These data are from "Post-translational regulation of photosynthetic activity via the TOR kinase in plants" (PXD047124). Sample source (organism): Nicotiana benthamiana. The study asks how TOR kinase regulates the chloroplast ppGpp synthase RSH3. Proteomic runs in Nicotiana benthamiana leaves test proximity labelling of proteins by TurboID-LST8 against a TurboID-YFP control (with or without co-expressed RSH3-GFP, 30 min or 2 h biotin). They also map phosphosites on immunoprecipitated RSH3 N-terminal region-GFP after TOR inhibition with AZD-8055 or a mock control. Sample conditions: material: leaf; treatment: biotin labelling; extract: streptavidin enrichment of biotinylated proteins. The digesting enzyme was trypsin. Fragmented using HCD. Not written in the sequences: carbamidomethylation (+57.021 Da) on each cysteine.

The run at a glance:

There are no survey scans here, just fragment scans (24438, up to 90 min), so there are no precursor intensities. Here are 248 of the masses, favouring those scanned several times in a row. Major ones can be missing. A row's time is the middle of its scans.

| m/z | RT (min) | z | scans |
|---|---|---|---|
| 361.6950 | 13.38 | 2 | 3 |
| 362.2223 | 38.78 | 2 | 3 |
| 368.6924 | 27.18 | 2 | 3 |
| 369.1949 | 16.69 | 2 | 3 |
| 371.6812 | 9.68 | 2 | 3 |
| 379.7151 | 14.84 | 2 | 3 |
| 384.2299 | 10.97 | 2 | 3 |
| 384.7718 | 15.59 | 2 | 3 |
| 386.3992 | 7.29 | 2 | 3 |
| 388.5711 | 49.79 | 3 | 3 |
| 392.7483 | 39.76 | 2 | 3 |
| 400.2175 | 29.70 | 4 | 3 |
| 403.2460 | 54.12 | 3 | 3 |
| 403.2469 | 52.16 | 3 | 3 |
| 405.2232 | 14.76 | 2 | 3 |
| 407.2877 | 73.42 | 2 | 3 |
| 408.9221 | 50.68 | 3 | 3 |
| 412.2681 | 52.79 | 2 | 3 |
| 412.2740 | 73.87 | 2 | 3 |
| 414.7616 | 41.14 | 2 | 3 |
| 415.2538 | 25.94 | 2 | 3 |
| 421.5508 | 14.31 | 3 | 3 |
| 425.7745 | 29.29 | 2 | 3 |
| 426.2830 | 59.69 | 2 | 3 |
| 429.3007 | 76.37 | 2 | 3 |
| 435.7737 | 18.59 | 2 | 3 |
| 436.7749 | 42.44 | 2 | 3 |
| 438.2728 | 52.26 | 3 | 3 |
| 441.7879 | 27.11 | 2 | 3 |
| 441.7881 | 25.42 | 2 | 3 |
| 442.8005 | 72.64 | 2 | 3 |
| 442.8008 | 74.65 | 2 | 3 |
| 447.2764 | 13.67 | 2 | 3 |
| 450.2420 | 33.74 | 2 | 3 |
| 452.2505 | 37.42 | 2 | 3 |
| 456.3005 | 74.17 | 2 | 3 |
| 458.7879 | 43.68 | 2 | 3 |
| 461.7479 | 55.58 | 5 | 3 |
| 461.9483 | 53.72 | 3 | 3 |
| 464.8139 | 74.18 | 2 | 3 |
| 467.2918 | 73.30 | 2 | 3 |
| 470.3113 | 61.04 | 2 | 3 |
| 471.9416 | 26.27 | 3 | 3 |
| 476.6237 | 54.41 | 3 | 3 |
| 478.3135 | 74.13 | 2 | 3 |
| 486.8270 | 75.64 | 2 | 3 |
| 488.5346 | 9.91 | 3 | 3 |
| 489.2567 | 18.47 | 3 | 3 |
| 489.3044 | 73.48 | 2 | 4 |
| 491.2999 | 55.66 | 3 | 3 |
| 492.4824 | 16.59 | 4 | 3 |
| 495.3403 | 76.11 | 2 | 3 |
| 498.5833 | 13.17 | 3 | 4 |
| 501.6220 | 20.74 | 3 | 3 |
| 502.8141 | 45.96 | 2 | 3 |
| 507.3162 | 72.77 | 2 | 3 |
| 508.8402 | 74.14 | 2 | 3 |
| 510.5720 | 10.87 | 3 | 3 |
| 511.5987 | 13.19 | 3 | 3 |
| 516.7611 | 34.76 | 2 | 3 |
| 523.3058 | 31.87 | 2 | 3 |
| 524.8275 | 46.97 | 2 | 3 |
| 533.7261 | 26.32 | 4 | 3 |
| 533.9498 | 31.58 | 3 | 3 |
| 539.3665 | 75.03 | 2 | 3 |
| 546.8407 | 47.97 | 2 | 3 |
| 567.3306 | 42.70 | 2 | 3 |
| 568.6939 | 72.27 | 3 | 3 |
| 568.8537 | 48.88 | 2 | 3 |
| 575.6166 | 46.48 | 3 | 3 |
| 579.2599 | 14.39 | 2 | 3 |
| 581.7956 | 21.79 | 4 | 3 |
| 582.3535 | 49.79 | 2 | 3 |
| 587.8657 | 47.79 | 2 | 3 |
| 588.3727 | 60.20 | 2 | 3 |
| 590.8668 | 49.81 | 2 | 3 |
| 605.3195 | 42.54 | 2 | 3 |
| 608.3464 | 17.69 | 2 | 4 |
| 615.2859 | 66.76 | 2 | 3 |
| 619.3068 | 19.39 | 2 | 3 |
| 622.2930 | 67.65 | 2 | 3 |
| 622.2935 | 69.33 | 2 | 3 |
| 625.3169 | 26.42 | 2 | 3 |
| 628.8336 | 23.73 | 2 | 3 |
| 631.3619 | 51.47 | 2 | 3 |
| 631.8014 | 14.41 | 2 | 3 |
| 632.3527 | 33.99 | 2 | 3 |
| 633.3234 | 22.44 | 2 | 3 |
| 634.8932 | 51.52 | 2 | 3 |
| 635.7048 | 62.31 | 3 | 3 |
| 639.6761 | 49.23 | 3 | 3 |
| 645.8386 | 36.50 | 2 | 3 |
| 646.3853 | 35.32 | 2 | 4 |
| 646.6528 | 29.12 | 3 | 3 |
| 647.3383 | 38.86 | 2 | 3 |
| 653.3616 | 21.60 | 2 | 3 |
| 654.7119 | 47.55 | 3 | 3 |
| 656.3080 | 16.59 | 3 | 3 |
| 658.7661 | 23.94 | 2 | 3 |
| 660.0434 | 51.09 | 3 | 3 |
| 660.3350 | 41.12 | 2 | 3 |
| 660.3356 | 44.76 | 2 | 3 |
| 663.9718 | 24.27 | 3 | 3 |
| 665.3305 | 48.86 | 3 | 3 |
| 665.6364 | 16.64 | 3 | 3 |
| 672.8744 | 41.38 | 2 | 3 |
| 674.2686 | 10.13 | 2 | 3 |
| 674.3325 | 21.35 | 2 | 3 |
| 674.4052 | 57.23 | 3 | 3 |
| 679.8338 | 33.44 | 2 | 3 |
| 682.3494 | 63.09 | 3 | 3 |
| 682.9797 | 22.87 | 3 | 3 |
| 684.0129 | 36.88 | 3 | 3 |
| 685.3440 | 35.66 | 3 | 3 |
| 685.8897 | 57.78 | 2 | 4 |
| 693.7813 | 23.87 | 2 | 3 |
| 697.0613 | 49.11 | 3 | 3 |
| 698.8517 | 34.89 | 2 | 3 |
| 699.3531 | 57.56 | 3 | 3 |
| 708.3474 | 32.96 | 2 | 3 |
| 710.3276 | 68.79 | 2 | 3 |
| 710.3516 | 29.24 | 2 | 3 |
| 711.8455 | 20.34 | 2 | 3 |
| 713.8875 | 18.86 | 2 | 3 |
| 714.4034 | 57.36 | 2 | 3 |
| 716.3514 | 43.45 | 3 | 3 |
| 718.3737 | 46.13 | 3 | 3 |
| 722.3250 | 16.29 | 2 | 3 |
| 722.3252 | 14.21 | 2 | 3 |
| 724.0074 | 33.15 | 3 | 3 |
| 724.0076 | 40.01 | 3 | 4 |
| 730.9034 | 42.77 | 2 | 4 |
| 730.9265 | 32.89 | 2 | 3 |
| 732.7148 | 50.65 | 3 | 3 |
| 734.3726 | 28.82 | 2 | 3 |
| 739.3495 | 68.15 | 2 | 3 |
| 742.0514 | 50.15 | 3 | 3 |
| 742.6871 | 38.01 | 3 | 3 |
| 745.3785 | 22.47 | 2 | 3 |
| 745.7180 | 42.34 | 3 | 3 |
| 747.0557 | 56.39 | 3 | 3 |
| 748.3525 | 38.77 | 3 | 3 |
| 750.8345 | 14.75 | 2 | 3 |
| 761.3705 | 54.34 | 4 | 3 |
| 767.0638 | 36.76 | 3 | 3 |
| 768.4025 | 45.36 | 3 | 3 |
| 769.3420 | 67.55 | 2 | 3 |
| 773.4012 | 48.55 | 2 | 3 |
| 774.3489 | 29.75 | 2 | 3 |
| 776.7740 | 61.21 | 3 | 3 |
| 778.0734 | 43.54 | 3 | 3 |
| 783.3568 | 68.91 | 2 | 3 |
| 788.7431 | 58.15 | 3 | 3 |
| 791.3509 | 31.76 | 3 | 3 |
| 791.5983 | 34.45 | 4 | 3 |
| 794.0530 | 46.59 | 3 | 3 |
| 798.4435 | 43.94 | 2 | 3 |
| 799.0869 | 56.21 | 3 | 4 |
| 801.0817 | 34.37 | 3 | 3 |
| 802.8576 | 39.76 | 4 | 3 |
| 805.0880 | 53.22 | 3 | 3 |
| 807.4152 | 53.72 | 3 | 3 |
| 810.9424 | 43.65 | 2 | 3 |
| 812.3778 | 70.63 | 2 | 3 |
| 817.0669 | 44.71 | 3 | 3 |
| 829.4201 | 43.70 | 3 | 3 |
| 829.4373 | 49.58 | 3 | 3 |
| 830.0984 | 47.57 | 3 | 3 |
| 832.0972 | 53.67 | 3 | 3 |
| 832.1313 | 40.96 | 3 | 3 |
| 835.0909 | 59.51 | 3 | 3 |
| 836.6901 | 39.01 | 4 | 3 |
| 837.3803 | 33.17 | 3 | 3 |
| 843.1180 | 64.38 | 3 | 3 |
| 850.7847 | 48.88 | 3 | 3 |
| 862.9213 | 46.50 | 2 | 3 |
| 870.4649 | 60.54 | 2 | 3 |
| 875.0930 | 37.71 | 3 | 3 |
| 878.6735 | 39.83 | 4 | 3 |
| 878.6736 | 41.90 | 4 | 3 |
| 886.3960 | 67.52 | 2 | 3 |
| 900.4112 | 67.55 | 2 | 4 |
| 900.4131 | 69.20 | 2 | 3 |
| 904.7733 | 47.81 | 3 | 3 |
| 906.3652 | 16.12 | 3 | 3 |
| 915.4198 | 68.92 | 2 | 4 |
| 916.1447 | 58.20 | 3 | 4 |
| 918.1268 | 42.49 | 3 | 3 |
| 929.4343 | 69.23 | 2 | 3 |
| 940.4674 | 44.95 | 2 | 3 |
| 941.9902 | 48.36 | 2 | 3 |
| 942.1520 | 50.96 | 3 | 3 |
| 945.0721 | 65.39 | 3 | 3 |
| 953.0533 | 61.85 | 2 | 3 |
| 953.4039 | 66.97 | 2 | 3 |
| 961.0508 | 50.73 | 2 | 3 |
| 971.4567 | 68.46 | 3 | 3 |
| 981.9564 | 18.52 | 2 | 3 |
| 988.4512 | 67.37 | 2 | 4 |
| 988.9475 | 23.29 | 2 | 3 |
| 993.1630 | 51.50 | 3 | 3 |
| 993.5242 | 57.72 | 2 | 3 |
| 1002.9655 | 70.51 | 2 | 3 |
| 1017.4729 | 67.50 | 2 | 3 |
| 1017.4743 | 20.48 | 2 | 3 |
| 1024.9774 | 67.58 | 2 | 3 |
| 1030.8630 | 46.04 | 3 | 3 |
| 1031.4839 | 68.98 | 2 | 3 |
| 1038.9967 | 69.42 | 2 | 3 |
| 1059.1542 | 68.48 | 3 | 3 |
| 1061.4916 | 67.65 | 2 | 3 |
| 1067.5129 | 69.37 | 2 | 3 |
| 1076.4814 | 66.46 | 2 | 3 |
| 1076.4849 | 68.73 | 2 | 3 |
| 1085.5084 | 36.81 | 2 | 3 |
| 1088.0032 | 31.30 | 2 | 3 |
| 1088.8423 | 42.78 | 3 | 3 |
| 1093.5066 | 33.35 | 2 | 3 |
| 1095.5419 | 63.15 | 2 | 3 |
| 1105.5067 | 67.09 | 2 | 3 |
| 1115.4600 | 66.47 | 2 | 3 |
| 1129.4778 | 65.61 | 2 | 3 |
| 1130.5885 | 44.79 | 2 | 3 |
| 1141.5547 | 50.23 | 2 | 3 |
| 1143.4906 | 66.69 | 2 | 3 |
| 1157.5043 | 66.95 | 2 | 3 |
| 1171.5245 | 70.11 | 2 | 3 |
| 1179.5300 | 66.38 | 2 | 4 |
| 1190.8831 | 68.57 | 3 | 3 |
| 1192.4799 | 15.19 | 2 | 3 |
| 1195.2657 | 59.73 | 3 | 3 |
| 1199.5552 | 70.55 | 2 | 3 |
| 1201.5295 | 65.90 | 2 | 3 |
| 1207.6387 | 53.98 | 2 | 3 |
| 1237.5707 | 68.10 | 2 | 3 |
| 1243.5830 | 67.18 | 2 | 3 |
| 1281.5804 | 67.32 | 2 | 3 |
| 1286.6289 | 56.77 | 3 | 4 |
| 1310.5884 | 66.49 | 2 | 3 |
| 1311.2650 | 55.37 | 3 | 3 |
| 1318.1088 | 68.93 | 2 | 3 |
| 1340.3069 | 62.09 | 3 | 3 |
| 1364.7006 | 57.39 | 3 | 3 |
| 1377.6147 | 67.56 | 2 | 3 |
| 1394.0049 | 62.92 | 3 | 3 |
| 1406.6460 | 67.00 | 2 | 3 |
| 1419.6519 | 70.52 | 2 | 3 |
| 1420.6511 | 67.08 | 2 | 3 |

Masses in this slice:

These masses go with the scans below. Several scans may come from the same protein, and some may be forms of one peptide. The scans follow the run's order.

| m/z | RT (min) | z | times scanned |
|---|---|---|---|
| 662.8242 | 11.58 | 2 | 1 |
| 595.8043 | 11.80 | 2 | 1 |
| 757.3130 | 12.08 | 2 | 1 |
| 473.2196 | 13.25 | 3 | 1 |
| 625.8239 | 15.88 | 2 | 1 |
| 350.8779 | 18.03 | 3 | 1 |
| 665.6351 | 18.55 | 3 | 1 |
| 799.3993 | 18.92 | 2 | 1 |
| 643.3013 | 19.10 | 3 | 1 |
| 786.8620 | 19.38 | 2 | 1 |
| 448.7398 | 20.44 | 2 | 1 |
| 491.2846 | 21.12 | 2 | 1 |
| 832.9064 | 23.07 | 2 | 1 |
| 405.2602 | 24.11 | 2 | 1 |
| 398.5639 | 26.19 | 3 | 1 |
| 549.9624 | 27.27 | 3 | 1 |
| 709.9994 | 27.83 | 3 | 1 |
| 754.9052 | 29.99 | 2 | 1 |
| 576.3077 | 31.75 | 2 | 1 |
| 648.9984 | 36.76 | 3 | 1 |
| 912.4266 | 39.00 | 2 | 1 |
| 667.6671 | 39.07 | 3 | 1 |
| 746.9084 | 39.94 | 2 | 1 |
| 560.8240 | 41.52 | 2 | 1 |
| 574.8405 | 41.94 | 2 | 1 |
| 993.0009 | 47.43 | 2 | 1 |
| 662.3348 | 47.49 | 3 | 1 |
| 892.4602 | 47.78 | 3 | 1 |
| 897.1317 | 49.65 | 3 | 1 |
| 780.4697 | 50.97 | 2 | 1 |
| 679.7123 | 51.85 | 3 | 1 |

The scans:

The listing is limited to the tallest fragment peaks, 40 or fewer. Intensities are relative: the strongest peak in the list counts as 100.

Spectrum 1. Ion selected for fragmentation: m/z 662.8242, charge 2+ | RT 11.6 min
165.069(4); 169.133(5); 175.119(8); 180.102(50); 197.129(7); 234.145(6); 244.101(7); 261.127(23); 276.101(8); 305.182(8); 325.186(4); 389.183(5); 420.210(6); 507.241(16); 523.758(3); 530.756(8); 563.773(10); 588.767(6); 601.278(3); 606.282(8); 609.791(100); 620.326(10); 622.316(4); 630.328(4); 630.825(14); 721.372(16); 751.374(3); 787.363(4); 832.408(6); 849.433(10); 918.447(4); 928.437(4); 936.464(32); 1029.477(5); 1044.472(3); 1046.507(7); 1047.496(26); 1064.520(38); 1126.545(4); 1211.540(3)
Assignments: {"y(2)": 234.145, "y(3)": 305.182, "y(4)": 420.210, "y(5)": 507.241, "y(6)": 620.326, "y(7)": 721.372, "y(8)": 849.433, "y(9)": 936.464, "y(10)": 1064.520, "y(11)^2": 606.282, "b(2)": 261.127, "b(3)": 389.183, "y(8)-17": 832.408, "y(9)-18": 918.447, "y(10)-18": 1046.507, "y(10)-17": 1047.496, "y(10)-18^2": 523.758, "b(2)-64": 197.129, "b(3)-64": 325.186, "prec-64^2": 630.825, "internal-M[Oxidation]Q": 276.101}
Matches: {"IM[Oxidation]QSQTLSDASK": "99%"}
Protein: Endoplasmin homolog (LOC104238753, A0A1U7XKW4, Nicotiana sylvestris)

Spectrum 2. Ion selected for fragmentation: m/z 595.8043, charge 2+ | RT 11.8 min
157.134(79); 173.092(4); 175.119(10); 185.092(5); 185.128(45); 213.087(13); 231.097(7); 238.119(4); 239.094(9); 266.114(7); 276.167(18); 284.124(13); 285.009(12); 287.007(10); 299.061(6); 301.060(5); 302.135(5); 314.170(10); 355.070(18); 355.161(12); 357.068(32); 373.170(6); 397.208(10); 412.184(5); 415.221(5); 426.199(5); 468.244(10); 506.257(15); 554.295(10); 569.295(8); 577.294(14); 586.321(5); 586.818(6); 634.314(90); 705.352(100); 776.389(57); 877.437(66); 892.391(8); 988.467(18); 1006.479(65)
Assignments: {"y(1)": 175.119, "y(2)": 276.167, "y(4)": 506.257, "y(5)": 577.294, "y(6)": 634.314, "y(7)": 705.352, "y(8)": 776.389, "y(9)": 877.437, "y(10)": 1006.479, "b(2)": 185.128, "b(3)": 314.170, "b(4)": 415.221, "y(10)-18": 988.467, "b(4)-18": 397.208, "b(5)-18": 468.244, "a(2)": 157.134, "internal-TA": 173.092, "internal-ET-18": 213.087, "internal-ET": 231.097, "internal-ETA-18": 284.124, "internal-ETA": 302.135, "internal-ETAA": 373.170}
Matches: {"AIETAAGATETR": "99%"}
Protein: fructose-bisphosphatase (LOC104232283, A0A1U7WV18, Nicotiana sylvestris)

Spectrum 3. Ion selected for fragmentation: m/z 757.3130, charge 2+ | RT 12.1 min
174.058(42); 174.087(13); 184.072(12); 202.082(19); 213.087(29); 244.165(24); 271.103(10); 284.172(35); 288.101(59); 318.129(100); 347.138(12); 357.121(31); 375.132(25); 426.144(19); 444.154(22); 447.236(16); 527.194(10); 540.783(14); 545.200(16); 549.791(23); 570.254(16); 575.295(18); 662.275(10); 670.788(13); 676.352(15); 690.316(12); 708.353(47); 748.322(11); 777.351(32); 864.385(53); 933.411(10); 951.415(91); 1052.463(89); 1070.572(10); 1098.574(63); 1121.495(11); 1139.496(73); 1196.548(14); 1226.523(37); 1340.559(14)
Assignments: {"y(2)": 284.172, "y(3)": 447.236, "y(4)": 575.295, "y(5)": 690.316, "y(6)": 777.351, "y(7)": 864.385, "y(8)": 951.415, "y(9)": 1052.463, "y(10)": 1139.496, "y(10)^2": 570.254, "y(11)": 1226.523, "y(12)": 1340.559, "y(12)^2": 670.788, "b(1)": 174.058, "b(2)": 288.101, "b(3)": 375.132, "y(8)-18": 933.411, "y(12)-17^2": 662.275, "b(3)-18": 357.121, "b(4)-18": 444.154, "b(5)-18": 545.200, "a(3)": 347.138, "internal-NS-28": 174.087, "internal-NS-18": 184.072, "internal-NS": 202.082}
Matches: {"[Acetyl]-MNSSTSSSDQYHK": "99%"}
Protein: Protein PLANT CADMIUM RESISTANCE 2-like (LOC104214804, A0A1U7VKF1, Nicotiana sylvestris)

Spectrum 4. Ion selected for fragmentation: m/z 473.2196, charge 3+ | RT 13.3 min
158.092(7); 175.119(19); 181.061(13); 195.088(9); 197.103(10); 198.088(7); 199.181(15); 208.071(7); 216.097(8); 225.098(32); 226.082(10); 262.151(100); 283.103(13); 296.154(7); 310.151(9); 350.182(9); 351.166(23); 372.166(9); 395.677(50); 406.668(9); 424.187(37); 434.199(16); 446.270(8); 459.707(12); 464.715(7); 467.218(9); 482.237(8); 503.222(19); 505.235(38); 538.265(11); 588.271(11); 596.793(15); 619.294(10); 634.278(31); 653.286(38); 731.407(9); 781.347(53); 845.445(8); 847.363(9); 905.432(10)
Assignments: {"y(1)": 175.119, "y(2)": 262.151, "y(4)": 434.199, "y(5)": 505.235, "y(6)": 634.278, "y(7)": 781.347, "y(8)^2": 459.707, "y(9)^2": 503.222, "y(11)^2": 588.271, "y(1)-17": 158.092, "b(2)-18": 225.098, "b(2)-17": 226.082, "b(3)-17": 283.103, "b(5)-18": 482.237, "b(6)-18": 619.294, "b(6)-18^2": 310.151, "prec-18^3": 467.218, "internal-SHF": 372.166}
Matches: {"QNGISHFEAGDSR": "99%"}
Protein: Photosystem I reaction center subunit V, chloroplastic (LOC104226391, A0A1U7WPS2, Nicotiana sylvestris)

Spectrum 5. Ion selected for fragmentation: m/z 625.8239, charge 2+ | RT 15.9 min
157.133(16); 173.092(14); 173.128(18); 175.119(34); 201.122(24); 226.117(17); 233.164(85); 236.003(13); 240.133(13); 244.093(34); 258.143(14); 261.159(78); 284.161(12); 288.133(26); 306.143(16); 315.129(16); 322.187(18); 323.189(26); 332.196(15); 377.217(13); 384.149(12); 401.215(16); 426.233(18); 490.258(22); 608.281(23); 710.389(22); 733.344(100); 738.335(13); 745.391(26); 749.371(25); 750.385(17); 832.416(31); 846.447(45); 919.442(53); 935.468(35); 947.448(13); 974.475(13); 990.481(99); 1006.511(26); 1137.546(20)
Assignments: {"y(4)": 490.258, "y(7)": 733.344, "y(8)": 832.416, "y(9)": 919.442, "y(11)": 1137.546, "b(2)": 261.159, "b(3)": 332.196, "b(10)": 990.481, "b(4)-18": 401.215, "a(2)": 233.164, "internal-ASV-18": 240.133, "internal-GGE": 244.093, "internal-ASV": 258.143, "internal-FAS-18": 288.133, "internal-FAS": 306.143}
Matches: {"IFASVGGETQNK": "99%"}
Protein: Uncharacterized protein LOC107766666 isoform X1 (LOC107766666, A0AC58T067, Nicotiana tabacum)

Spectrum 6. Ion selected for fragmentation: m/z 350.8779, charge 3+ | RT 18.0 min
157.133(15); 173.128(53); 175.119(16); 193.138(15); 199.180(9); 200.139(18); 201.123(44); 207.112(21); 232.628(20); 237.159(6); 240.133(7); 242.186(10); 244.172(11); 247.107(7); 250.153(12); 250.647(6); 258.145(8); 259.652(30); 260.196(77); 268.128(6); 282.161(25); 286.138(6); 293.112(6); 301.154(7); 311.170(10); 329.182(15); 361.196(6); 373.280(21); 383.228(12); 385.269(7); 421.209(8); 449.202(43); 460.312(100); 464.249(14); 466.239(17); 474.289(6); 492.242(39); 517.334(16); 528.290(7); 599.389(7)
Assignments: {"y(2)": 260.196, "y(3)": 373.280, "y(4)": 460.312, "b(2)": 200.139, "b(3)": 329.182, "b(4)": 492.242, "y(2)-18": 242.186, "b(3)-18": 311.170, "a(4)": 464.249, "internal-KEY": 421.209}
Matches: {"AKEYVSLLK": "95%"}
Protein: Photosystem I reaction center subunit V, chloroplastic (LOC104226391, A0A1U7WPS2, Nicotiana sylvestris)

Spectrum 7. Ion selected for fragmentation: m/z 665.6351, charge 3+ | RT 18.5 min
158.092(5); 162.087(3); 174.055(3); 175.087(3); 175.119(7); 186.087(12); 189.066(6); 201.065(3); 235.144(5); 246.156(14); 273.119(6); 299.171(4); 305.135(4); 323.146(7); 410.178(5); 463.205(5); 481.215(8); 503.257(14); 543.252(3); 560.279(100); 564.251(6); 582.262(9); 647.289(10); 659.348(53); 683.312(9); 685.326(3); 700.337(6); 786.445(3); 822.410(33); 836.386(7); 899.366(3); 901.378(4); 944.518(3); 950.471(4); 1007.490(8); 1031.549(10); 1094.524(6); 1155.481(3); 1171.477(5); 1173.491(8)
Assignments: none
Matches: none found

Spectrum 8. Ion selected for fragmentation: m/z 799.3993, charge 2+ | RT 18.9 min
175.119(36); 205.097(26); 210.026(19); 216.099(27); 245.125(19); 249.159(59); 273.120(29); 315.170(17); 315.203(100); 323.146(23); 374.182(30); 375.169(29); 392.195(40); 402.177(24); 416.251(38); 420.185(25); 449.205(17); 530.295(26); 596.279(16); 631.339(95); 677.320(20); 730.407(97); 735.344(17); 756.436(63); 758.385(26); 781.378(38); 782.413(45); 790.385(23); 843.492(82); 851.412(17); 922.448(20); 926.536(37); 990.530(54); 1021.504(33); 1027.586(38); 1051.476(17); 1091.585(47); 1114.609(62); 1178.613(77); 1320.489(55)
Assignments: {"y(3)": 315.203, "y(4)": 416.251, "y(5)": 530.295, "y(6)": 631.339, "y(7)": 730.407, "y(8)": 843.492, "y(9)": 990.530, "y(10)": 1091.585, "y(11)": 1178.613, "b(2)": 205.097, "b(5)": 420.185, "y(9)-64": 926.536, "y(11)-64": 1114.609, "b(5)-18": 402.177, "a(5)": 392.195, "prec-18^2": 790.385, "internal-TN": 216.099, "internal-GSGA": 273.120, "internal-STM[Oxidation]I": 449.205}
Matches: {"FGSGASTM[Oxidation]IVTNTPAK": "99%"}
Protein: Vesicle-fusing ATPase (LOC107817451, A0A1S4CCB8, Nicotiana tabacum)

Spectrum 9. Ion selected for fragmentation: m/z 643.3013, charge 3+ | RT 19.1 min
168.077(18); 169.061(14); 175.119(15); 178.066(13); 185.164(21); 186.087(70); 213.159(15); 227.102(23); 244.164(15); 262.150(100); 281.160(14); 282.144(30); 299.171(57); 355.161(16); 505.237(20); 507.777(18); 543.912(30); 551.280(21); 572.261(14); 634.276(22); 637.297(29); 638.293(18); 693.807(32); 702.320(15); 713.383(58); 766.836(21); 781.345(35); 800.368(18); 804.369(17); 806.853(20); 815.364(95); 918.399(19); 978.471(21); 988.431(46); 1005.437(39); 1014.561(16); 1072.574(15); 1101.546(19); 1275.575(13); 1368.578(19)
Assignments: {"y(1)": 175.119, "y(2)": 262.150, "y(5)": 505.237, "y(6)": 634.276, "y(7)": 781.345, "y(8)": 918.399, "y(9)": 1005.437, "y(12)": 1275.575, "y(12)^2": 638.293, "y(13)^2": 702.320, "y(14)^2": 766.836, "y(15)^2": 815.364, "y(15)^3": 543.912, "b(2)": 186.087, "b(3)": 299.171, "y(11)-18^2": 572.261, "y(13)-17^2": 693.807, "y(15)-17^2": 806.853, "b(2)-18": 168.077, "b(2)-17": 169.061, "b(3)-18": 281.160, "b(3)-17": 282.144, "prec-18^3": 637.297, "internal-PE": 227.102, "internal-PEQ": 355.161}
Matches: {"QGLPEQNGVSHFEAGDSR": "99%"}
Protein: a variant or close relative of Photosystem I reaction center subunit V, chloroplastic (LOC104226391, A0A1U7WPS2, Nicotiana sylvestris)

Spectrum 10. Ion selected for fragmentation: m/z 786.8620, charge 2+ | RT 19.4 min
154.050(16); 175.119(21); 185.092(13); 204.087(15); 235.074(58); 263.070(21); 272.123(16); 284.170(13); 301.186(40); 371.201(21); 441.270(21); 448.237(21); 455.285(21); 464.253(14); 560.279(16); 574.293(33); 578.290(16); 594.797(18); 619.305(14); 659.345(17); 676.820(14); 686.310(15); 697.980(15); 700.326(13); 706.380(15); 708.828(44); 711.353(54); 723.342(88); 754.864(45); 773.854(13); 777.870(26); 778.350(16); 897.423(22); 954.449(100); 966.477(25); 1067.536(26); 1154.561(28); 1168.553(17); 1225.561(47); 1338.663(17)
Assignments: {"y(1)": 175.119, "y(5)": 574.293, "y(6)": 711.353, "y(7)": 897.423, "y(8)": 954.449, "y(9)": 1067.536, "y(10)": 1154.561, "y(12)^2": 708.828, "b(3)": 272.123, "y(12)-64^2": 676.820, "prec-64^2": 754.864, "prec-18^2": 777.870, "prec-17^2": 778.350}
Matches: {"GVDM[Oxidation]SIGWHGNVER": "99%"}
Protein: Protein PLANT CADMIUM RESISTANCE 2-like (LOC104214804, A0A1U7VKF1, Nicotiana sylvestris)

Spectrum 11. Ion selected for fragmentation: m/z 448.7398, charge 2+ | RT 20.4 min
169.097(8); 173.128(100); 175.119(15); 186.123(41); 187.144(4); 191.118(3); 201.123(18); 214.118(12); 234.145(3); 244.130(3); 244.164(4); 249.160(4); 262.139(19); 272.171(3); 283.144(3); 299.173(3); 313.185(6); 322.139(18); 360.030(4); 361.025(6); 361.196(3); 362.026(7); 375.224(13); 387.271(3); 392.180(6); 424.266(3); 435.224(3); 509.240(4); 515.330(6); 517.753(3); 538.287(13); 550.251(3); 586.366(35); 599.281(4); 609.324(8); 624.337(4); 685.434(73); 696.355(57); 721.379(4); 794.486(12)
Assignments: {"y(2)": 262.139, "y(3)": 375.224, "y(4)": 538.287, "y(5)": 609.324, "y(6)": 696.355, "b(2)": 201.123, "y(2)-18": 244.130, "a(2)": 173.128, "internal-SAY": 322.139, "internal-YLD": 392.180, "internal-LSAY": 435.224}
Matches: {"SLSAYLDK": "99%"}
Protein: Tonoplast dicarboxylate transporter (LOC104242854, A0A1U7XW81, Nicotiana sylvestris)

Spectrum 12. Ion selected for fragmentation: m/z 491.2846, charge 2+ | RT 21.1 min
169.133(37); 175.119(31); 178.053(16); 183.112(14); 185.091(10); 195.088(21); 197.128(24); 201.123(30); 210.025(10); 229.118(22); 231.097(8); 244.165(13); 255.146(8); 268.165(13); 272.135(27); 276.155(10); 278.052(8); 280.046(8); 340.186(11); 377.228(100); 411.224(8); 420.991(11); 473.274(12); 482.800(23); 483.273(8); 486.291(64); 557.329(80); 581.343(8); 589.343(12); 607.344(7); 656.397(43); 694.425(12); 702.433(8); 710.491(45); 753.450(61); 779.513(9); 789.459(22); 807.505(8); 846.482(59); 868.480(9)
Assignments: {"y(2)": 276.155, "y(4)": 486.291, "y(5)": 557.329, "y(6)": 656.397, "y(7)": 753.450, "y(7)^2": 377.228, "y(8)": 868.480, "b(2)": 229.118, "a(2)": 201.123, "internal-PV-28": 169.133, "internal-PV": 197.128, "internal-PVA": 268.165, "internal-PLE": 340.186, "internal-APLE": 411.224, "internal-PVAPLE": 607.344}
Matches: {"IDPVAPLEK": "99%"}
Protein: S-(hydroxymethyl)glutathione dehydrogenase (LOC104239734, A0A1U7Y0I8, Nicotiana sylvestris)

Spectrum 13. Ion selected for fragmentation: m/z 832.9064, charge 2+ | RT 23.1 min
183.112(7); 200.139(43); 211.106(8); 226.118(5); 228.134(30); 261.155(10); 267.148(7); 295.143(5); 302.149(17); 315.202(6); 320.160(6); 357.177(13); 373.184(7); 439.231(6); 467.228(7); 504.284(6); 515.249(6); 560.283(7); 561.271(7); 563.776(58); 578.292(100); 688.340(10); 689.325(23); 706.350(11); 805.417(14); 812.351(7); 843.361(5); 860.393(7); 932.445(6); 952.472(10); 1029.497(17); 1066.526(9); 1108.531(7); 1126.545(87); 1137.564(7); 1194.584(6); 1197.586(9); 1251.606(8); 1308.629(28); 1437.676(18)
Assignments: {"y(2)": 261.155, "y(5)": 578.292, "y(6)": 706.350, "y(7)": 805.417, "y(9)": 1066.526, "y(10)": 1137.564, "y(11)": 1194.584, "y(12)": 1251.606, "y(13)": 1308.629, "y(14)": 1437.676, "b(2)": 228.134, "b(3)": 357.177, "b(9)": 860.393, "y(5)-17": 561.271, "y(6)-17": 689.325, "b(2)-17": 211.106, "b(9)-17": 843.361, "a(2)": 200.139, "internal-QP": 226.118}
Matches: {"NLEGGGANFVQPGYNK": "99%"}
Protein: Aquaporin PIP2-7-like (LOC104248967, A0A1U7YHP9, Nicotiana sylvestris)

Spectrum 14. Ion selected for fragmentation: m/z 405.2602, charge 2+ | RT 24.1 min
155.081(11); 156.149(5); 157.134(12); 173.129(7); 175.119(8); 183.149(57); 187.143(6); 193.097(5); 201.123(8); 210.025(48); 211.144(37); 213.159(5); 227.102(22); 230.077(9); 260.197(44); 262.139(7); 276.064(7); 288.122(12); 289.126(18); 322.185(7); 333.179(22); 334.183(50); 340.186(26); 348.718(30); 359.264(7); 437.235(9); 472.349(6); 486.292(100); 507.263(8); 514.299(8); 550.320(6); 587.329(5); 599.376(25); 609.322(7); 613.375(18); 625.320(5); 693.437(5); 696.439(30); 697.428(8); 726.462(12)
Assignments: {"y(2)": 260.197, "y(4)": 486.292, "y(5)": 599.376, "y(6)^2": 348.718, "b(2)": 211.144, "b(5)": 550.320, "a(2)": 183.149, "internal-PE": 227.102, "internal-LPE": 340.186, "internal-PLPE": 437.235}
Matches: {"LPLPEIK": "95%"}
Protein: Transducin beta-like protein 2 (LOC104213329, A0A1U7V836, Nicotiana sylvestris)

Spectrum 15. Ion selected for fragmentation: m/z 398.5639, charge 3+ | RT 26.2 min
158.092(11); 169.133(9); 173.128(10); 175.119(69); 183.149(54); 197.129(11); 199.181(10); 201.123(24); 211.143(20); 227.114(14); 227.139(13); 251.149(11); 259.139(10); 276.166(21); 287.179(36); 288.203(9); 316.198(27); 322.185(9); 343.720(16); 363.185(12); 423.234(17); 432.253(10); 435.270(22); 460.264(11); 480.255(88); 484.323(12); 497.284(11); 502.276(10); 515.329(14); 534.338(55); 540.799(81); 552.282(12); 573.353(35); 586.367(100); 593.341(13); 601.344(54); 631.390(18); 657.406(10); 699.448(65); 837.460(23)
Assignments: {"y(1)": 175.119, "y(2)": 276.166, "y(3)": 423.234, "y(4)": 480.255, "y(5)": 593.341, "y(7)": 837.460, "y(8)^2": 497.284, "y(9)^2": 540.799, "b(2)": 201.123, "b(5)": 601.344, "y(1)-17": 158.092, "y(2)-17": 259.139, "a(2)": 173.128, "a(5)": 573.353}
Matches: {"LSRPFLGFTR": "99%"}
Protein: High-light-induced protein, chloroplastic (LOC104231265, A0A1U7X6L4, Nicotiana sylvestris)

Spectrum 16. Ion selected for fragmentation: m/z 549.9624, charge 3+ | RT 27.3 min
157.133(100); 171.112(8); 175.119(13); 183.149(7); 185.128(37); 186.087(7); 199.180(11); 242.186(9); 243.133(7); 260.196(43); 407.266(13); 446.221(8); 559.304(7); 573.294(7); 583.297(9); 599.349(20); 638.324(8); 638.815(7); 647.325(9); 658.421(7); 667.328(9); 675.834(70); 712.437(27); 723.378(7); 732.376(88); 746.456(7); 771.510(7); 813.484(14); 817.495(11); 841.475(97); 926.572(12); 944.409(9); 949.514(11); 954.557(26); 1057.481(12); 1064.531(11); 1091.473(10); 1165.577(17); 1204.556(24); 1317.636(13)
Assignments: {"y(2)": 260.196, "y(3)": 407.266, "y(8)": 949.514, "y(9)": 1064.531, "y(10)": 1165.577, "y(10)^2": 583.297, "y(11)^2": 647.325, "y(12)^2": 675.834, "y(13)^2": 732.376, "b(2)": 185.128, "y(2)-18": 242.186, "y(11)-18^2": 638.324, "y(11)-17^2": 638.815, "y(12)-17^2": 667.328, "y(13)-18^2": 723.378, "a(2)": 157.133, "internal-LG": 171.112, "internal-GQ": 186.087}
Matches: {"AILGQTDAAREDFLK": "99%"}
Protein: peptidylprolyl isomerase (LOC104246723, A0A1U7Y9V2, Nicotiana sylvestris)

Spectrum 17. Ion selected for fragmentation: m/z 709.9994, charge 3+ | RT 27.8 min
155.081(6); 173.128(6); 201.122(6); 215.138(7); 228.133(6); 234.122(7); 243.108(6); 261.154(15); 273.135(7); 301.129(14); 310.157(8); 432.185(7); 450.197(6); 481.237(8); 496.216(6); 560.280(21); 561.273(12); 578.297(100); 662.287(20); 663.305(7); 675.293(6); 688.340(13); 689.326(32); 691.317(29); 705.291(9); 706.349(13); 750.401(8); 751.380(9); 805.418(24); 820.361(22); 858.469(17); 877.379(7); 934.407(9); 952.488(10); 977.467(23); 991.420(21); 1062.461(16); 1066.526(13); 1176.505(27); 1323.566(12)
Compared with scan 13, the neutral mass is about 463.18 Da heavier. Shared peaks include scan 13's y(2), y(5), y(6), y(7) and y(9). Shifted by that mass: scan 13's b(2) to 691.317 (b(5) here), b(3) to 820.361 (b(6) here), b(9) to 1323.566 (b(12) here).
Assignments: {"y(2)": 261.154, "y(4)": 481.237, "y(5)": 578.297, "y(6)": 706.349, "y(7)": 805.418, "y(8)": 952.488, "y(9)": 1066.526, "b(2)": 301.129, "b(5)": 691.317, "b(6)": 820.361, "b(7)": 877.379, "b(8)": 934.407, "b(9)": 991.420, "b(9)^2": 496.216, "b(10)": 1062.461, "b(11)": 1176.505, "b(12)": 1323.566, "b(12)^2": 662.287, "y(6)-17": 689.326, "a(2)": 273.135, "internal-PG": 155.081, "internal-NL": 228.133, "internal-GAN": 243.108, "internal-PGYN": 432.185}
Matches: {"HYYNLEGGGANFVQPGYNK": "99%"}
Protein: Aquaporin PIP2-7-like (LOC104248967, A0A1U7YHP9, Nicotiana sylvestris)

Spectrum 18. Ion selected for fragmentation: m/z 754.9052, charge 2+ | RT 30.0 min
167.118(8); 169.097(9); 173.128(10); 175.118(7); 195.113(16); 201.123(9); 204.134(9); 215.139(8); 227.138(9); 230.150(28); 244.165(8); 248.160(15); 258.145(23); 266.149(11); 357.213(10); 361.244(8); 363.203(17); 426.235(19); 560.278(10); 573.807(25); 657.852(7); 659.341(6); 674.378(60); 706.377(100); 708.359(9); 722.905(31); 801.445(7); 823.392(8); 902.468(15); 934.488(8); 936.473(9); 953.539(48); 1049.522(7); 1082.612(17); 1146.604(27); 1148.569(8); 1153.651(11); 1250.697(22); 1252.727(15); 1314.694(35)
Assignments: {"y(2)": 248.160, "y(3)": 361.244, "y(6)": 708.359, "y(7)": 823.392, "y(8)": 936.473, "y(10)": 1146.604, "y(10)^2": 573.807, "y(12)": 1314.694, "y(12)^2": 657.852, "y(13)^2": 706.377, "b(2)": 195.113, "b(4)": 363.203, "b(8)": 801.445, "b(11)": 1148.569, "y(2)-18": 230.150, "y(10)-64": 1082.612, "y(11)-64": 1153.651, "y(12)-64": 1250.697, "y(13)-64^2": 674.378, "a(2)": 167.118, "prec-64^2": 722.905, "internal-PA": 169.097, "internal-LT": 215.139, "internal-PPA": 266.149}
Matches: {"PPPAPLLDM[Oxidation]AELTK": "99%"}
Protein: Aquaporin PIP2-7-like (LOC104248967, A0A1U7YHP9, Nicotiana sylvestris)

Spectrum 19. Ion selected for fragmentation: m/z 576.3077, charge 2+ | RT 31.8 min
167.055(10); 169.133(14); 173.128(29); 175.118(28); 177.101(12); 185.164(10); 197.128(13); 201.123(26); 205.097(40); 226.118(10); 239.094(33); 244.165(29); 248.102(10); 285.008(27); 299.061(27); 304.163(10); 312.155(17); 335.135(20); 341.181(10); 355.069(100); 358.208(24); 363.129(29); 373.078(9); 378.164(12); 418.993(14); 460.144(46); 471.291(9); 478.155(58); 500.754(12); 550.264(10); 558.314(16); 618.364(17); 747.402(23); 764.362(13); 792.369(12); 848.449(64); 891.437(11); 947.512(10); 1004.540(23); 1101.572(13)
Assignments: {"y(2)": 244.165, "y(3)": 358.208, "y(4)": 471.291, "y(5)": 618.364, "y(6)": 747.402, "y(7)": 848.449, "y(8)": 947.512, "y(9)": 1004.540, "b(2)": 205.097, "b(3)": 304.163, "y(3)-17": 341.181, "a(2)": 177.101, "internal-TEF": 378.164}
Matches: {"FGVTEFINPK": "99%"}
Protein: S-(hydroxymethyl)glutathione dehydrogenase (LOC104239734, A0A1U7Y0I8, Nicotiana sylvestris)

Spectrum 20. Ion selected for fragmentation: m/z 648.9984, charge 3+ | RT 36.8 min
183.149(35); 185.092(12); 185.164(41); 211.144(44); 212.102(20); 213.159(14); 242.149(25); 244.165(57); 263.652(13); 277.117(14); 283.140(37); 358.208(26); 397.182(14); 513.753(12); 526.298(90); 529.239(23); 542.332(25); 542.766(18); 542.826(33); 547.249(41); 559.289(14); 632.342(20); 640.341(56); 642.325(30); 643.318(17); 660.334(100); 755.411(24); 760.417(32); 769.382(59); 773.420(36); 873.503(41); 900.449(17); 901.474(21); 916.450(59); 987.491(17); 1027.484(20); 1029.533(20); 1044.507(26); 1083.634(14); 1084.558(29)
Assignments: {"y(2)": 244.165, "y(3)": 358.208, "y(5)": 526.298, "y(5)^2": 263.652, "y(6)": 640.341, "y(7)": 769.382, "y(8)": 916.450, "y(9)": 1044.507, "b(5)": 547.249, "b(6)": 660.334, "b(7)": 773.420, "b(8)": 901.474, "b(9)": 1029.533, "y(9)-17": 1027.484, "y(9)-18^2": 513.753, "b(5)-18": 529.239, "b(6)-18": 642.325, "b(7)-18": 755.411, "a(6)": 632.342, "internal-PN": 212.102, "internal-LQ": 242.149, "internal-FE": 277.117, "internal-NPA": 283.140, "internal-NPAN": 397.182, "internal-PNSFI": 559.289}
Matches: {"TPNSFILQQFENPANPK": "99%"}
Protein: Cysteine synthase (LOC104232801, A0A1U7X0M4, Nicotiana sylvestris)

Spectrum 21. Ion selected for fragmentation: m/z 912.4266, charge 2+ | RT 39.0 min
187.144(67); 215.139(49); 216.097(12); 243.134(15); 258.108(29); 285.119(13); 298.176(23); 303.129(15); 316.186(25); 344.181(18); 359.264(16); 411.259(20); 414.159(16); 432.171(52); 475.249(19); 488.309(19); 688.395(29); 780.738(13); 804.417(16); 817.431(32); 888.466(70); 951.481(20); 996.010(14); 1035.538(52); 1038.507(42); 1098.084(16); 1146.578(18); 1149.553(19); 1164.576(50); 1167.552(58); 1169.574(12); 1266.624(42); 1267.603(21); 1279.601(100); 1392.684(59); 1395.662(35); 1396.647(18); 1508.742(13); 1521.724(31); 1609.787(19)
Assignments: {"y(3)": 359.264, "y(4)": 488.309, "y(7)": 817.431, "y(8)": 888.466, "y(9)": 1035.538, "y(10)": 1164.576, "y(11)": 1279.601, "y(12)": 1392.684, "y(13)": 1521.724, "b(3)": 303.129, "b(4)": 432.171, "y(10)-18": 1146.578, "b(3)-18": 285.119, "b(4)-18": 414.159, "internal-EL-28": 215.139, "internal-SQ": 216.097, "internal-EL": 243.134, "internal-QE": 258.108}
Matches: {"SSQELDEFAEAEELVK": "99%"}
Protein: GDT1 family protein (LOC107769454, A0A1S3XWS4, Nicotiana tabacum)

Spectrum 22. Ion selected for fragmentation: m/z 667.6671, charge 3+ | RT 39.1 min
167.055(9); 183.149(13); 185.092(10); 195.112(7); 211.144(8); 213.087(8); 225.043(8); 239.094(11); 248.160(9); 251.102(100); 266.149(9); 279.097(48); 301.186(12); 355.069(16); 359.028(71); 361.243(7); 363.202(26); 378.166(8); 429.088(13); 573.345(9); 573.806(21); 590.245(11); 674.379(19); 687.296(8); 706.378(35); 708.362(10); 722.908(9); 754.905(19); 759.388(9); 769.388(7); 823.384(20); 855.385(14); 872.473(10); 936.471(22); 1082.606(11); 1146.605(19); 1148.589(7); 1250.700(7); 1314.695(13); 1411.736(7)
Compared with scan 18, this peptide measures about 492.18 Da heavier. Recurring here: that scan's y(3), y(6), y(7), y(8), y(10), y(10)^2, y(12) and y(13)^2. Moved by the same mass: scan 18's b(2) to 687.296 (b(6) here), b(4) to 855.385 (b(8) here).
Assignments: {"y(2)": 248.160, "y(3)": 361.243, "y(6)": 708.362, "y(7)": 823.384, "y(8)": 936.471, "y(10)": 1146.605, "y(10)^2": 573.806, "y(12)": 1314.695, "y(13)": 1411.736, "y(13)^2": 706.378, "y(14)^2": 754.905, "b(2)": 279.097, "b(3)": 378.166, "b(5)": 590.245, "b(6)": 687.296, "b(8)": 855.385, "y(7)-64": 759.388, "y(8)-64": 872.473, "y(10)-64": 1082.606, "y(12)-64": 1250.700, "y(13)-64^2": 674.379, "y(14)-64^2": 722.908, "a(2)": 251.102, "internal-PL-28": 183.149, "internal-DP-28": 185.092, "internal-PP": 195.112, "internal-PL": 211.144, "internal-DP": 213.087, "internal-PPA": 266.149, "internal-PPPA": 363.202}
Matches: {"DYVDPPPAPLLDM[Oxidation]AELTK": "99%"}
Protein: Aquaporin PIP2-7-like (LOC104248967, A0A1U7YHP9, Nicotiana sylvestris)

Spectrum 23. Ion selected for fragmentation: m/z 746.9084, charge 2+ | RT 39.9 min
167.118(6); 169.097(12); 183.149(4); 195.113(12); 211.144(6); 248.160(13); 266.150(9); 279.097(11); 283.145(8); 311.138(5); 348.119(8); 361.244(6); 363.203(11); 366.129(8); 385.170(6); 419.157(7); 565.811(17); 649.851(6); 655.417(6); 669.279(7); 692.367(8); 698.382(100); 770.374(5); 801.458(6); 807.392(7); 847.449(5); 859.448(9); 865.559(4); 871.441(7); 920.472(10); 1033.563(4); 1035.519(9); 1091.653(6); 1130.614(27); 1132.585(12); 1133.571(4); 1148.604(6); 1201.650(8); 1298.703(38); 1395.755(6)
Compared with scan 18, the neutral mass is about 15.99 Da lighter. The peaks in common include scan 18's b(2), b(4), b(8), y(2) and y(3). Shifted by that mass, divided by the ion's charge: scan 18's y(6) to 692.367, y(7) to 807.392, y(8) to 920.472, y(10) to 1130.614, y(10)^2 to 565.811.
Assignments: {"y(2)": 248.160, "y(3)": 361.244, "y(6)": 692.367, "y(7)": 807.392, "y(8)": 920.472, "y(9)": 1033.563, "y(10)": 1130.614, "y(10)^2": 565.811, "y(11)": 1201.650, "y(12)": 1298.703, "y(12)^2": 649.851, "y(13)": 1395.755, "y(13)^2": 698.382, "b(2)": 195.113, "b(4)": 363.203, "b(8)": 801.458, "a(2)": 167.118, "internal-PA": 169.097, "internal-PL-28": 183.149, "internal-PL": 211.144, "internal-PPA": 266.150}
Matches: {"PPPAPLLDMAELTK": "99%"}
Protein: Aquaporin PIP2-7-like (LOC104248967, A0A1U7YHP9, Nicotiana sylvestris)

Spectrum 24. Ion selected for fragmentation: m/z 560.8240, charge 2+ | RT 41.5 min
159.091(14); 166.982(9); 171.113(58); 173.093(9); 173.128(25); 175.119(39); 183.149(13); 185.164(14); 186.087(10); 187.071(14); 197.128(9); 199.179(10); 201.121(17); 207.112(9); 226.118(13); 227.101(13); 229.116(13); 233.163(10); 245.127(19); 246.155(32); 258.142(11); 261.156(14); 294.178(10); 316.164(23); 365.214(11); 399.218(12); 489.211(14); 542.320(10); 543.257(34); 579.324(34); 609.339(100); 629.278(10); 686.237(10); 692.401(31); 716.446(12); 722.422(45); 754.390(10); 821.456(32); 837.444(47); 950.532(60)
Assignments: {"y(2)": 294.178, "y(3)": 365.214, "y(5)": 609.339, "y(6)": 722.422, "y(7)": 837.444, "y(8)": 950.532, "b(2)": 171.113, "b(4)": 399.218, "internal-PFA": 316.164}
Matches: {"AVLDIPFAFK": "99%"}
Protein: a variant or close relative of Formin-like protein (LOC104223207, A0A1U7VYN8, Nicotiana sylvestris)

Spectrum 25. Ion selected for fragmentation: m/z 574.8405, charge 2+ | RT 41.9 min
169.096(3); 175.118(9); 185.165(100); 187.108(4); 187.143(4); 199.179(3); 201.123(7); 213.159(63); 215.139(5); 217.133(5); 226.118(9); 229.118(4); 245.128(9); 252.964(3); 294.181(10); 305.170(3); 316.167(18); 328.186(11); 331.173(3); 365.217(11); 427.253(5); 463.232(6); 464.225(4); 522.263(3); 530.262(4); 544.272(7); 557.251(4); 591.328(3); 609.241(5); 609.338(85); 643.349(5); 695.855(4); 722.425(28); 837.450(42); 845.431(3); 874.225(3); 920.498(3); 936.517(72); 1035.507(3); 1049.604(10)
Assignments: {"y(2)": 294.181, "y(3)": 365.217, "y(5)": 609.338, "y(5)^2": 305.170, "y(6)": 722.425, "y(7)": 837.450, "y(8)": 936.517, "y(9)": 1049.604, "b(2)": 213.159, "b(4)": 427.253, "a(2)": 185.165, "internal-DI-28": 201.123, "internal-PF-28": 217.133, "internal-DI": 229.118, "internal-PF": 245.128, "internal-PFA": 316.167, "internal-LVD": 328.186, "internal-PFAF": 463.232}
Matches: {"VLVDIPFAFK": "99%"}
Protein: Formin-like protein (LOC104223207, A0A1U7VYN8, Nicotiana sylvestris)

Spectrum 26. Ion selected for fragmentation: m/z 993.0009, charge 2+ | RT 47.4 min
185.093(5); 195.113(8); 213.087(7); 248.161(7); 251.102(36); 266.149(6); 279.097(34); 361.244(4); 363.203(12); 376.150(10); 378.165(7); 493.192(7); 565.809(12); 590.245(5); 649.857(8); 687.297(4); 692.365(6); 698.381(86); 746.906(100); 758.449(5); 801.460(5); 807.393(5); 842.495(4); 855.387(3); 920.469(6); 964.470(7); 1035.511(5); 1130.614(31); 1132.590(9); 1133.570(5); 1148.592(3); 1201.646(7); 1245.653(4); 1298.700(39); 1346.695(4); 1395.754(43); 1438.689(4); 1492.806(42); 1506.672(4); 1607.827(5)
Compared with scan 22, the neutral mass is about 15.99 Da lighter. Shared peaks include scan 22's b(2), b(3), b(5), b(6), b(8), y(2) and y(3). Moved by the same mass, divided by the ion's charge: scan 22's y(6) to 692.365, y(7) to 807.393, y(8) to 920.469, y(10) to 1130.614, y(10)^2 to 565.809.
Assignments: {"y(2)": 248.161, "y(3)": 361.244, "y(6)": 692.365, "y(7)": 807.393, "y(8)": 920.469, "y(10)": 1130.614, "y(10)^2": 565.809, "y(11)": 1201.646, "y(12)": 1298.700, "y(12)^2": 649.857, "y(13)": 1395.754, "y(13)^2": 698.381, "y(14)": 1492.806, "y(14)^2": 746.906, "y(15)": 1607.827, "b(2)": 279.097, "b(3)": 378.165, "b(4)": 493.192, "b(5)": 590.245, "b(6)": 687.297, "b(8)": 855.387, "a(2)": 251.102, "internal-DP-28": 185.093, "internal-PP": 195.113, "internal-DP": 213.087, "internal-PPA": 266.149, "internal-PPPA": 363.203}
Matches: {"DYVDPPPAPLLDMAELTK": "99%"}
Protein: Aquaporin PIP2-7-like (LOC104248967, A0A1U7YHP9, Nicotiana sylvestris)

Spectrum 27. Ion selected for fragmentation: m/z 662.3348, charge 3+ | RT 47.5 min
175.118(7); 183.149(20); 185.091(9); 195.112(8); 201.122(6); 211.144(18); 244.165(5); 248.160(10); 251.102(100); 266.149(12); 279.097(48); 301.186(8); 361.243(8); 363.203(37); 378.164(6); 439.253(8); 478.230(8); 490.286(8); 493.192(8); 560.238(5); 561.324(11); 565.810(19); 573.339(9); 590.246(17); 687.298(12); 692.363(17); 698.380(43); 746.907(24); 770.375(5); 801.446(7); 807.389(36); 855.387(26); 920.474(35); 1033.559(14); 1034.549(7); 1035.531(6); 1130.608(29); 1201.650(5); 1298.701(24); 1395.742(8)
Same neutral mass as scan 26, at another charge and at about the same time. Shared peaks include scan 26's y(8), y(10), y(10)^2, y(11), y(12), y(13), y(13)^2 and y(14)^2.
Assignments: {"y(2)": 248.160, "y(3)": 361.243, "y(4)": 490.286, "y(5)": 561.324, "y(6)": 692.363, "y(7)": 807.389, "y(8)": 920.474, "y(9)": 1033.559, "y(10)": 1130.608, "y(10)^2": 565.810, "y(11)": 1201.650, "y(12)": 1298.701, "y(13)": 1395.742, "y(13)^2": 698.380, "y(14)^2": 746.907, "b(2)": 279.097, "b(3)": 378.164, "b(4)": 493.192, "b(5)": 590.246, "b(6)": 687.298, "b(8)": 855.387, "a(2)": 251.102, "internal-PL-28": 183.149, "internal-PP": 195.112, "internal-PL": 211.144, "internal-PPA": 266.149, "internal-PPPA": 363.203, "internal-PLLD": 439.253, "internal-PPPAPL": 573.339}
Matches: {"DYVDPPPAPLLDMAELTK": "99%"}
Protein: Aquaporin PIP2-7-like (LOC104248967, A0A1U7YHP9, Nicotiana sylvestris)

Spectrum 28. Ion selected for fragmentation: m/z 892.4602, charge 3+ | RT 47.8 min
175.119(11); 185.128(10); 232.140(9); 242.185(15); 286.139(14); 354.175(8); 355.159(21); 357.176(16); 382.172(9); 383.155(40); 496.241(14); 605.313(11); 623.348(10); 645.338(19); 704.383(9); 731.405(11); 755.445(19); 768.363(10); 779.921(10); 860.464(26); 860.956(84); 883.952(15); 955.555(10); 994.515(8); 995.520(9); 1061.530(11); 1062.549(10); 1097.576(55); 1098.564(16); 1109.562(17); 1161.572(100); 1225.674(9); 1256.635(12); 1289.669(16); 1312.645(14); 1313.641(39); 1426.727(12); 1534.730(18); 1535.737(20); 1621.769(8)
Assignments: {"y(5)": 605.313, "y(6)": 704.383, "y(9)": 1061.530, "y(13)": 1534.730, "y(14)": 1621.769, "b(2)": 185.128, "y(13) isotope": 1535.737}
Matches: {"LASTPSSVVVLSPDNFDEIVLDETK": "45%", "IASTPSSVVVLSPDNFDEIVLDETK": "45%"}
These differ only by I and L, which have the same mass.
Protein: protein disulfide-isomerase (LOC104210357, A0A1U7UN03, Nicotiana sylvestris)

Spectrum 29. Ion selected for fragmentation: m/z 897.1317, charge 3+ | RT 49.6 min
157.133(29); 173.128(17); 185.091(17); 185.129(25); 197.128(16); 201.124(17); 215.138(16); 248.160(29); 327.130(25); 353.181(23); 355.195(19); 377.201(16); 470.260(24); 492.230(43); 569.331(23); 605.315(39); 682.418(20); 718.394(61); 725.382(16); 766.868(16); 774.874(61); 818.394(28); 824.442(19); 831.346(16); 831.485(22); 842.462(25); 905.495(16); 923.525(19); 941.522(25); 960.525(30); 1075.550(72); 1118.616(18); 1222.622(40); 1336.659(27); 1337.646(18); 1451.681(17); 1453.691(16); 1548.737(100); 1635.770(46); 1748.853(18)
Assignments: none
Matches: unassigned

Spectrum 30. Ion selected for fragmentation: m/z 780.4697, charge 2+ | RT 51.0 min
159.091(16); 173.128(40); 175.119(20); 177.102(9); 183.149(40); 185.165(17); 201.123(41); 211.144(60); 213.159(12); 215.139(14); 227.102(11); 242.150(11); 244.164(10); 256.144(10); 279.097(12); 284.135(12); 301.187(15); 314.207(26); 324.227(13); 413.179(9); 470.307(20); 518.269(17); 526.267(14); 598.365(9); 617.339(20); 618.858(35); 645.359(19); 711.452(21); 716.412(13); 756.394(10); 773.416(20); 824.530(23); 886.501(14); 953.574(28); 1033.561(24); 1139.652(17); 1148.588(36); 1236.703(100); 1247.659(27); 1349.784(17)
Assignments: {"y(1)": 175.119, "y(4)": 470.307, "y(5)": 598.365, "y(6)": 711.452, "y(7)": 824.530, "y(8)": 953.574, "y(9)": 1139.652, "y(10)": 1236.703, "y(10)^2": 618.858, "y(11)": 1349.784, "b(2)": 211.144, "b(3)": 324.227, "a(2)": 183.149, "internal-LQ": 242.150, "internal-PWE": 413.179, "internal-LPWE": 526.267, "immonium W": 159.091}
Matches: {"IPLPWELLQPVVR": "99%"}
Protein: Uncharacterized protein LOC104213193 (LOC104213193, A0A1U7VF47, Nicotiana sylvestris)

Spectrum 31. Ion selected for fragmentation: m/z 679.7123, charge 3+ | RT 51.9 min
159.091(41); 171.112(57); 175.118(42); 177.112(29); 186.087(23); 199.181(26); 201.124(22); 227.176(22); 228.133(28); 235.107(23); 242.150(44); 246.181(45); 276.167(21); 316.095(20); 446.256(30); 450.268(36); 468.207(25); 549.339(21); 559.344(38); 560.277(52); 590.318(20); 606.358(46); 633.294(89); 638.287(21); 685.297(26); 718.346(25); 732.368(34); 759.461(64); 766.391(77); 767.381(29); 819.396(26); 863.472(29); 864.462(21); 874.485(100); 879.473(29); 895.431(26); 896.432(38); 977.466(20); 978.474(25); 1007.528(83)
Assignments: {"y(2)": 246.181, "y(4)": 450.268, "y(5)": 549.339, "y(6)": 606.358, "y(7)": 766.391, "y(8)": 879.473, "y(10)": 1007.528, "b(2)": 171.112, "b(3)": 242.150}
Matches: {"AVAYIIAQSLGAICGVGFVK": "90%"}
Protein: Aquaporin PIP2-7-like (LOC104248967, A0A1U7YHP9, Nicotiana sylvestris)

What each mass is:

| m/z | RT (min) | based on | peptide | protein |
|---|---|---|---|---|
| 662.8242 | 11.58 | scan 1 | IM[Oxidation]QSQTLSDASK | Endoplasmin homolog (A0A1U7XKW4) |
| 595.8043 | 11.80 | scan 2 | AIETAAGATETR | fructose-bisphosphatase (A0A1U7WV18) |
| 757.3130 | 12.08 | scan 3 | [Acetyl]-MNSSTSSSDQYHK | Protein PLANT CADMIUM RESISTANCE 2-like (A0A1U7VKF1) |
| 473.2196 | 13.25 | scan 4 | QNGISHFEAGDSR | Photosystem I reaction center subunit V, chloroplastic (A0A1U7WPS2) |
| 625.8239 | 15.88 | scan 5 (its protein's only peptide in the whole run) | IFASVGGETQNK | Uncharacterized protein LOC107766666 isoform X1 (A0AC58T067) (rests on one peptide) |
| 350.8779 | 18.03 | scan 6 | AKEYVSLLK | Photosystem I reaction center subunit V, chloroplastic (A0A1U7WPS2) |
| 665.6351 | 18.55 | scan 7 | unknown | - |
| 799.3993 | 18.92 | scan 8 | FGSGASTM[Oxidation]IVTNTPAK | Vesicle-fusing ATPase (A0A1S4CCB8) |
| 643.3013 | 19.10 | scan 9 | QGLPEQNGVSHFEAGDSR | a variant or close relative of Photosystem I reaction center subunit V, chloroplastic (A0A1U7WPS2) |
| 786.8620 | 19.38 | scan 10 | GVDM[Oxidation]SIGWHGNVER | Protein PLANT CADMIUM RESISTANCE 2-like (A0A1U7VKF1) |
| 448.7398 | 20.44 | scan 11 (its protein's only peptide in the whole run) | SLSAYLDK | Tonoplast dicarboxylate transporter (A0A1U7XW81) (rests on one peptide) |
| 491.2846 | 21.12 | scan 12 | IDPVAPLEK | S-(hydroxymethyl)glutathione dehydrogenase (A0A1U7Y0I8) |
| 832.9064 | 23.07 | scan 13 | NLEGGGANFVQPGYNK | Aquaporin PIP2-7-like (A0A1U7YHP9) |
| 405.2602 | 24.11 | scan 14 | LPLPEIK | Transducin beta-like protein 2 (A0A1U7V836) |
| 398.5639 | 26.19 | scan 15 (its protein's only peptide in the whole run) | LSRPFLGFTR | High-light-induced protein, chloroplastic (A0A1U7X6L4) (rests on one peptide) |
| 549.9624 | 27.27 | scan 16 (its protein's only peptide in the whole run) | AILGQTDAAREDFLK | peptidylprolyl isomerase (A0A1U7Y9V2) (rests on one peptide) |
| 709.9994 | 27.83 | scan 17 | HYYNLEGGGANFVQPGYNK | Aquaporin PIP2-7-like (A0A1U7YHP9) |
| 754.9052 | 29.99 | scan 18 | PPPAPLLDM[Oxidation]AELTK | Aquaporin PIP2-7-like (A0A1U7YHP9) |
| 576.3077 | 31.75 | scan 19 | FGVTEFINPK | S-(hydroxymethyl)glutathione dehydrogenase (A0A1U7Y0I8) |
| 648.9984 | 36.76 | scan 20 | TPNSFILQQFENPANPK | Cysteine synthase (A0A1U7X0M4) |
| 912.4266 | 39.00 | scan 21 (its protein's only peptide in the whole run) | SSQELDEFAEAEELVK | GDT1 family protein (A0A1S3XWS4) (rests on one peptide) |
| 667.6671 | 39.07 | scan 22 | DYVDPPPAPLLDM[Oxidation]AELTK | Aquaporin PIP2-7-like (A0A1U7YHP9) |
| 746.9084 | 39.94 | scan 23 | PPPAPLLDMAELTK | Aquaporin PIP2-7-like (A0A1U7YHP9) |
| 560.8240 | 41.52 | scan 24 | AVLDIPFAFK | a variant or close relative of Formin-like protein (A0A1U7VYN8) |
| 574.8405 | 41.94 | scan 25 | VLVDIPFAFK | Formin-like protein (A0A1U7VYN8) |
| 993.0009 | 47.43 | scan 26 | DYVDPPPAPLLDMAELTK | Aquaporin PIP2-7-like (A0A1U7YHP9) |
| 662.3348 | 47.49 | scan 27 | DYVDPPPAPLLDMAELTK | Aquaporin PIP2-7-like (A0A1U7YHP9) |
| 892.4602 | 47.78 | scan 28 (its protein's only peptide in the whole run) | LASTPSSVVVLSPDNFDEIVLDETK (I or L uncertain) | protein disulfide-isomerase (A0A1U7UN03) (rests on one peptide) |
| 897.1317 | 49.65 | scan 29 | unknown | - |
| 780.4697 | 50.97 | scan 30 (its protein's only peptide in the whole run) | IPLPWELLQPVVR | Uncharacterized protein LOC104213193 (A0A1U7VF47) (rests on one peptide) |
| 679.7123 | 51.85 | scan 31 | AVAYIIAQSLGAICGVGFVK | Aquaporin PIP2-7-like (A0A1U7YHP9) |

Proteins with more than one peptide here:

- Scans 3 and 10: 2 peptides of Protein PLANT CADMIUM RESISTANCE 2-like (LOC104214804, A0A1U7VKF1, Nicotiana sylvestris). These scans cover residues 1-13 and 162-175 of its 192 residues.
- Scans 4, 6 and 9: 3 peptides of Photosystem I reaction center subunit V, chloroplastic (LOC104226391, A0A1U7WPS2, Nicotiana sylvestris) or of its close relatives.
- Scans 12 and 19: 2 peptides of S-(hydroxymethyl)glutathione dehydrogenase (LOC104239734, A0A1U7Y0I8, Nicotiana sylvestris). These scans cover residues 163-171 and 238-247 of its 379 residues.
- Scans 13, 17, 18, 22, 23, 26, 27 and 31: 5 peptides of Aquaporin PIP2-7-like (LOC104248967, A0A1U7YHP9, Nicotiana sylvestris). These scans cover residues 17-34, 121-140 and 145-163 of its 283 residues.
- Scans 24 and 25: 2 peptides of Formin-like protein (LOC104223207, A0A1U7VYN8, Nicotiana sylvestris) or of its close relatives.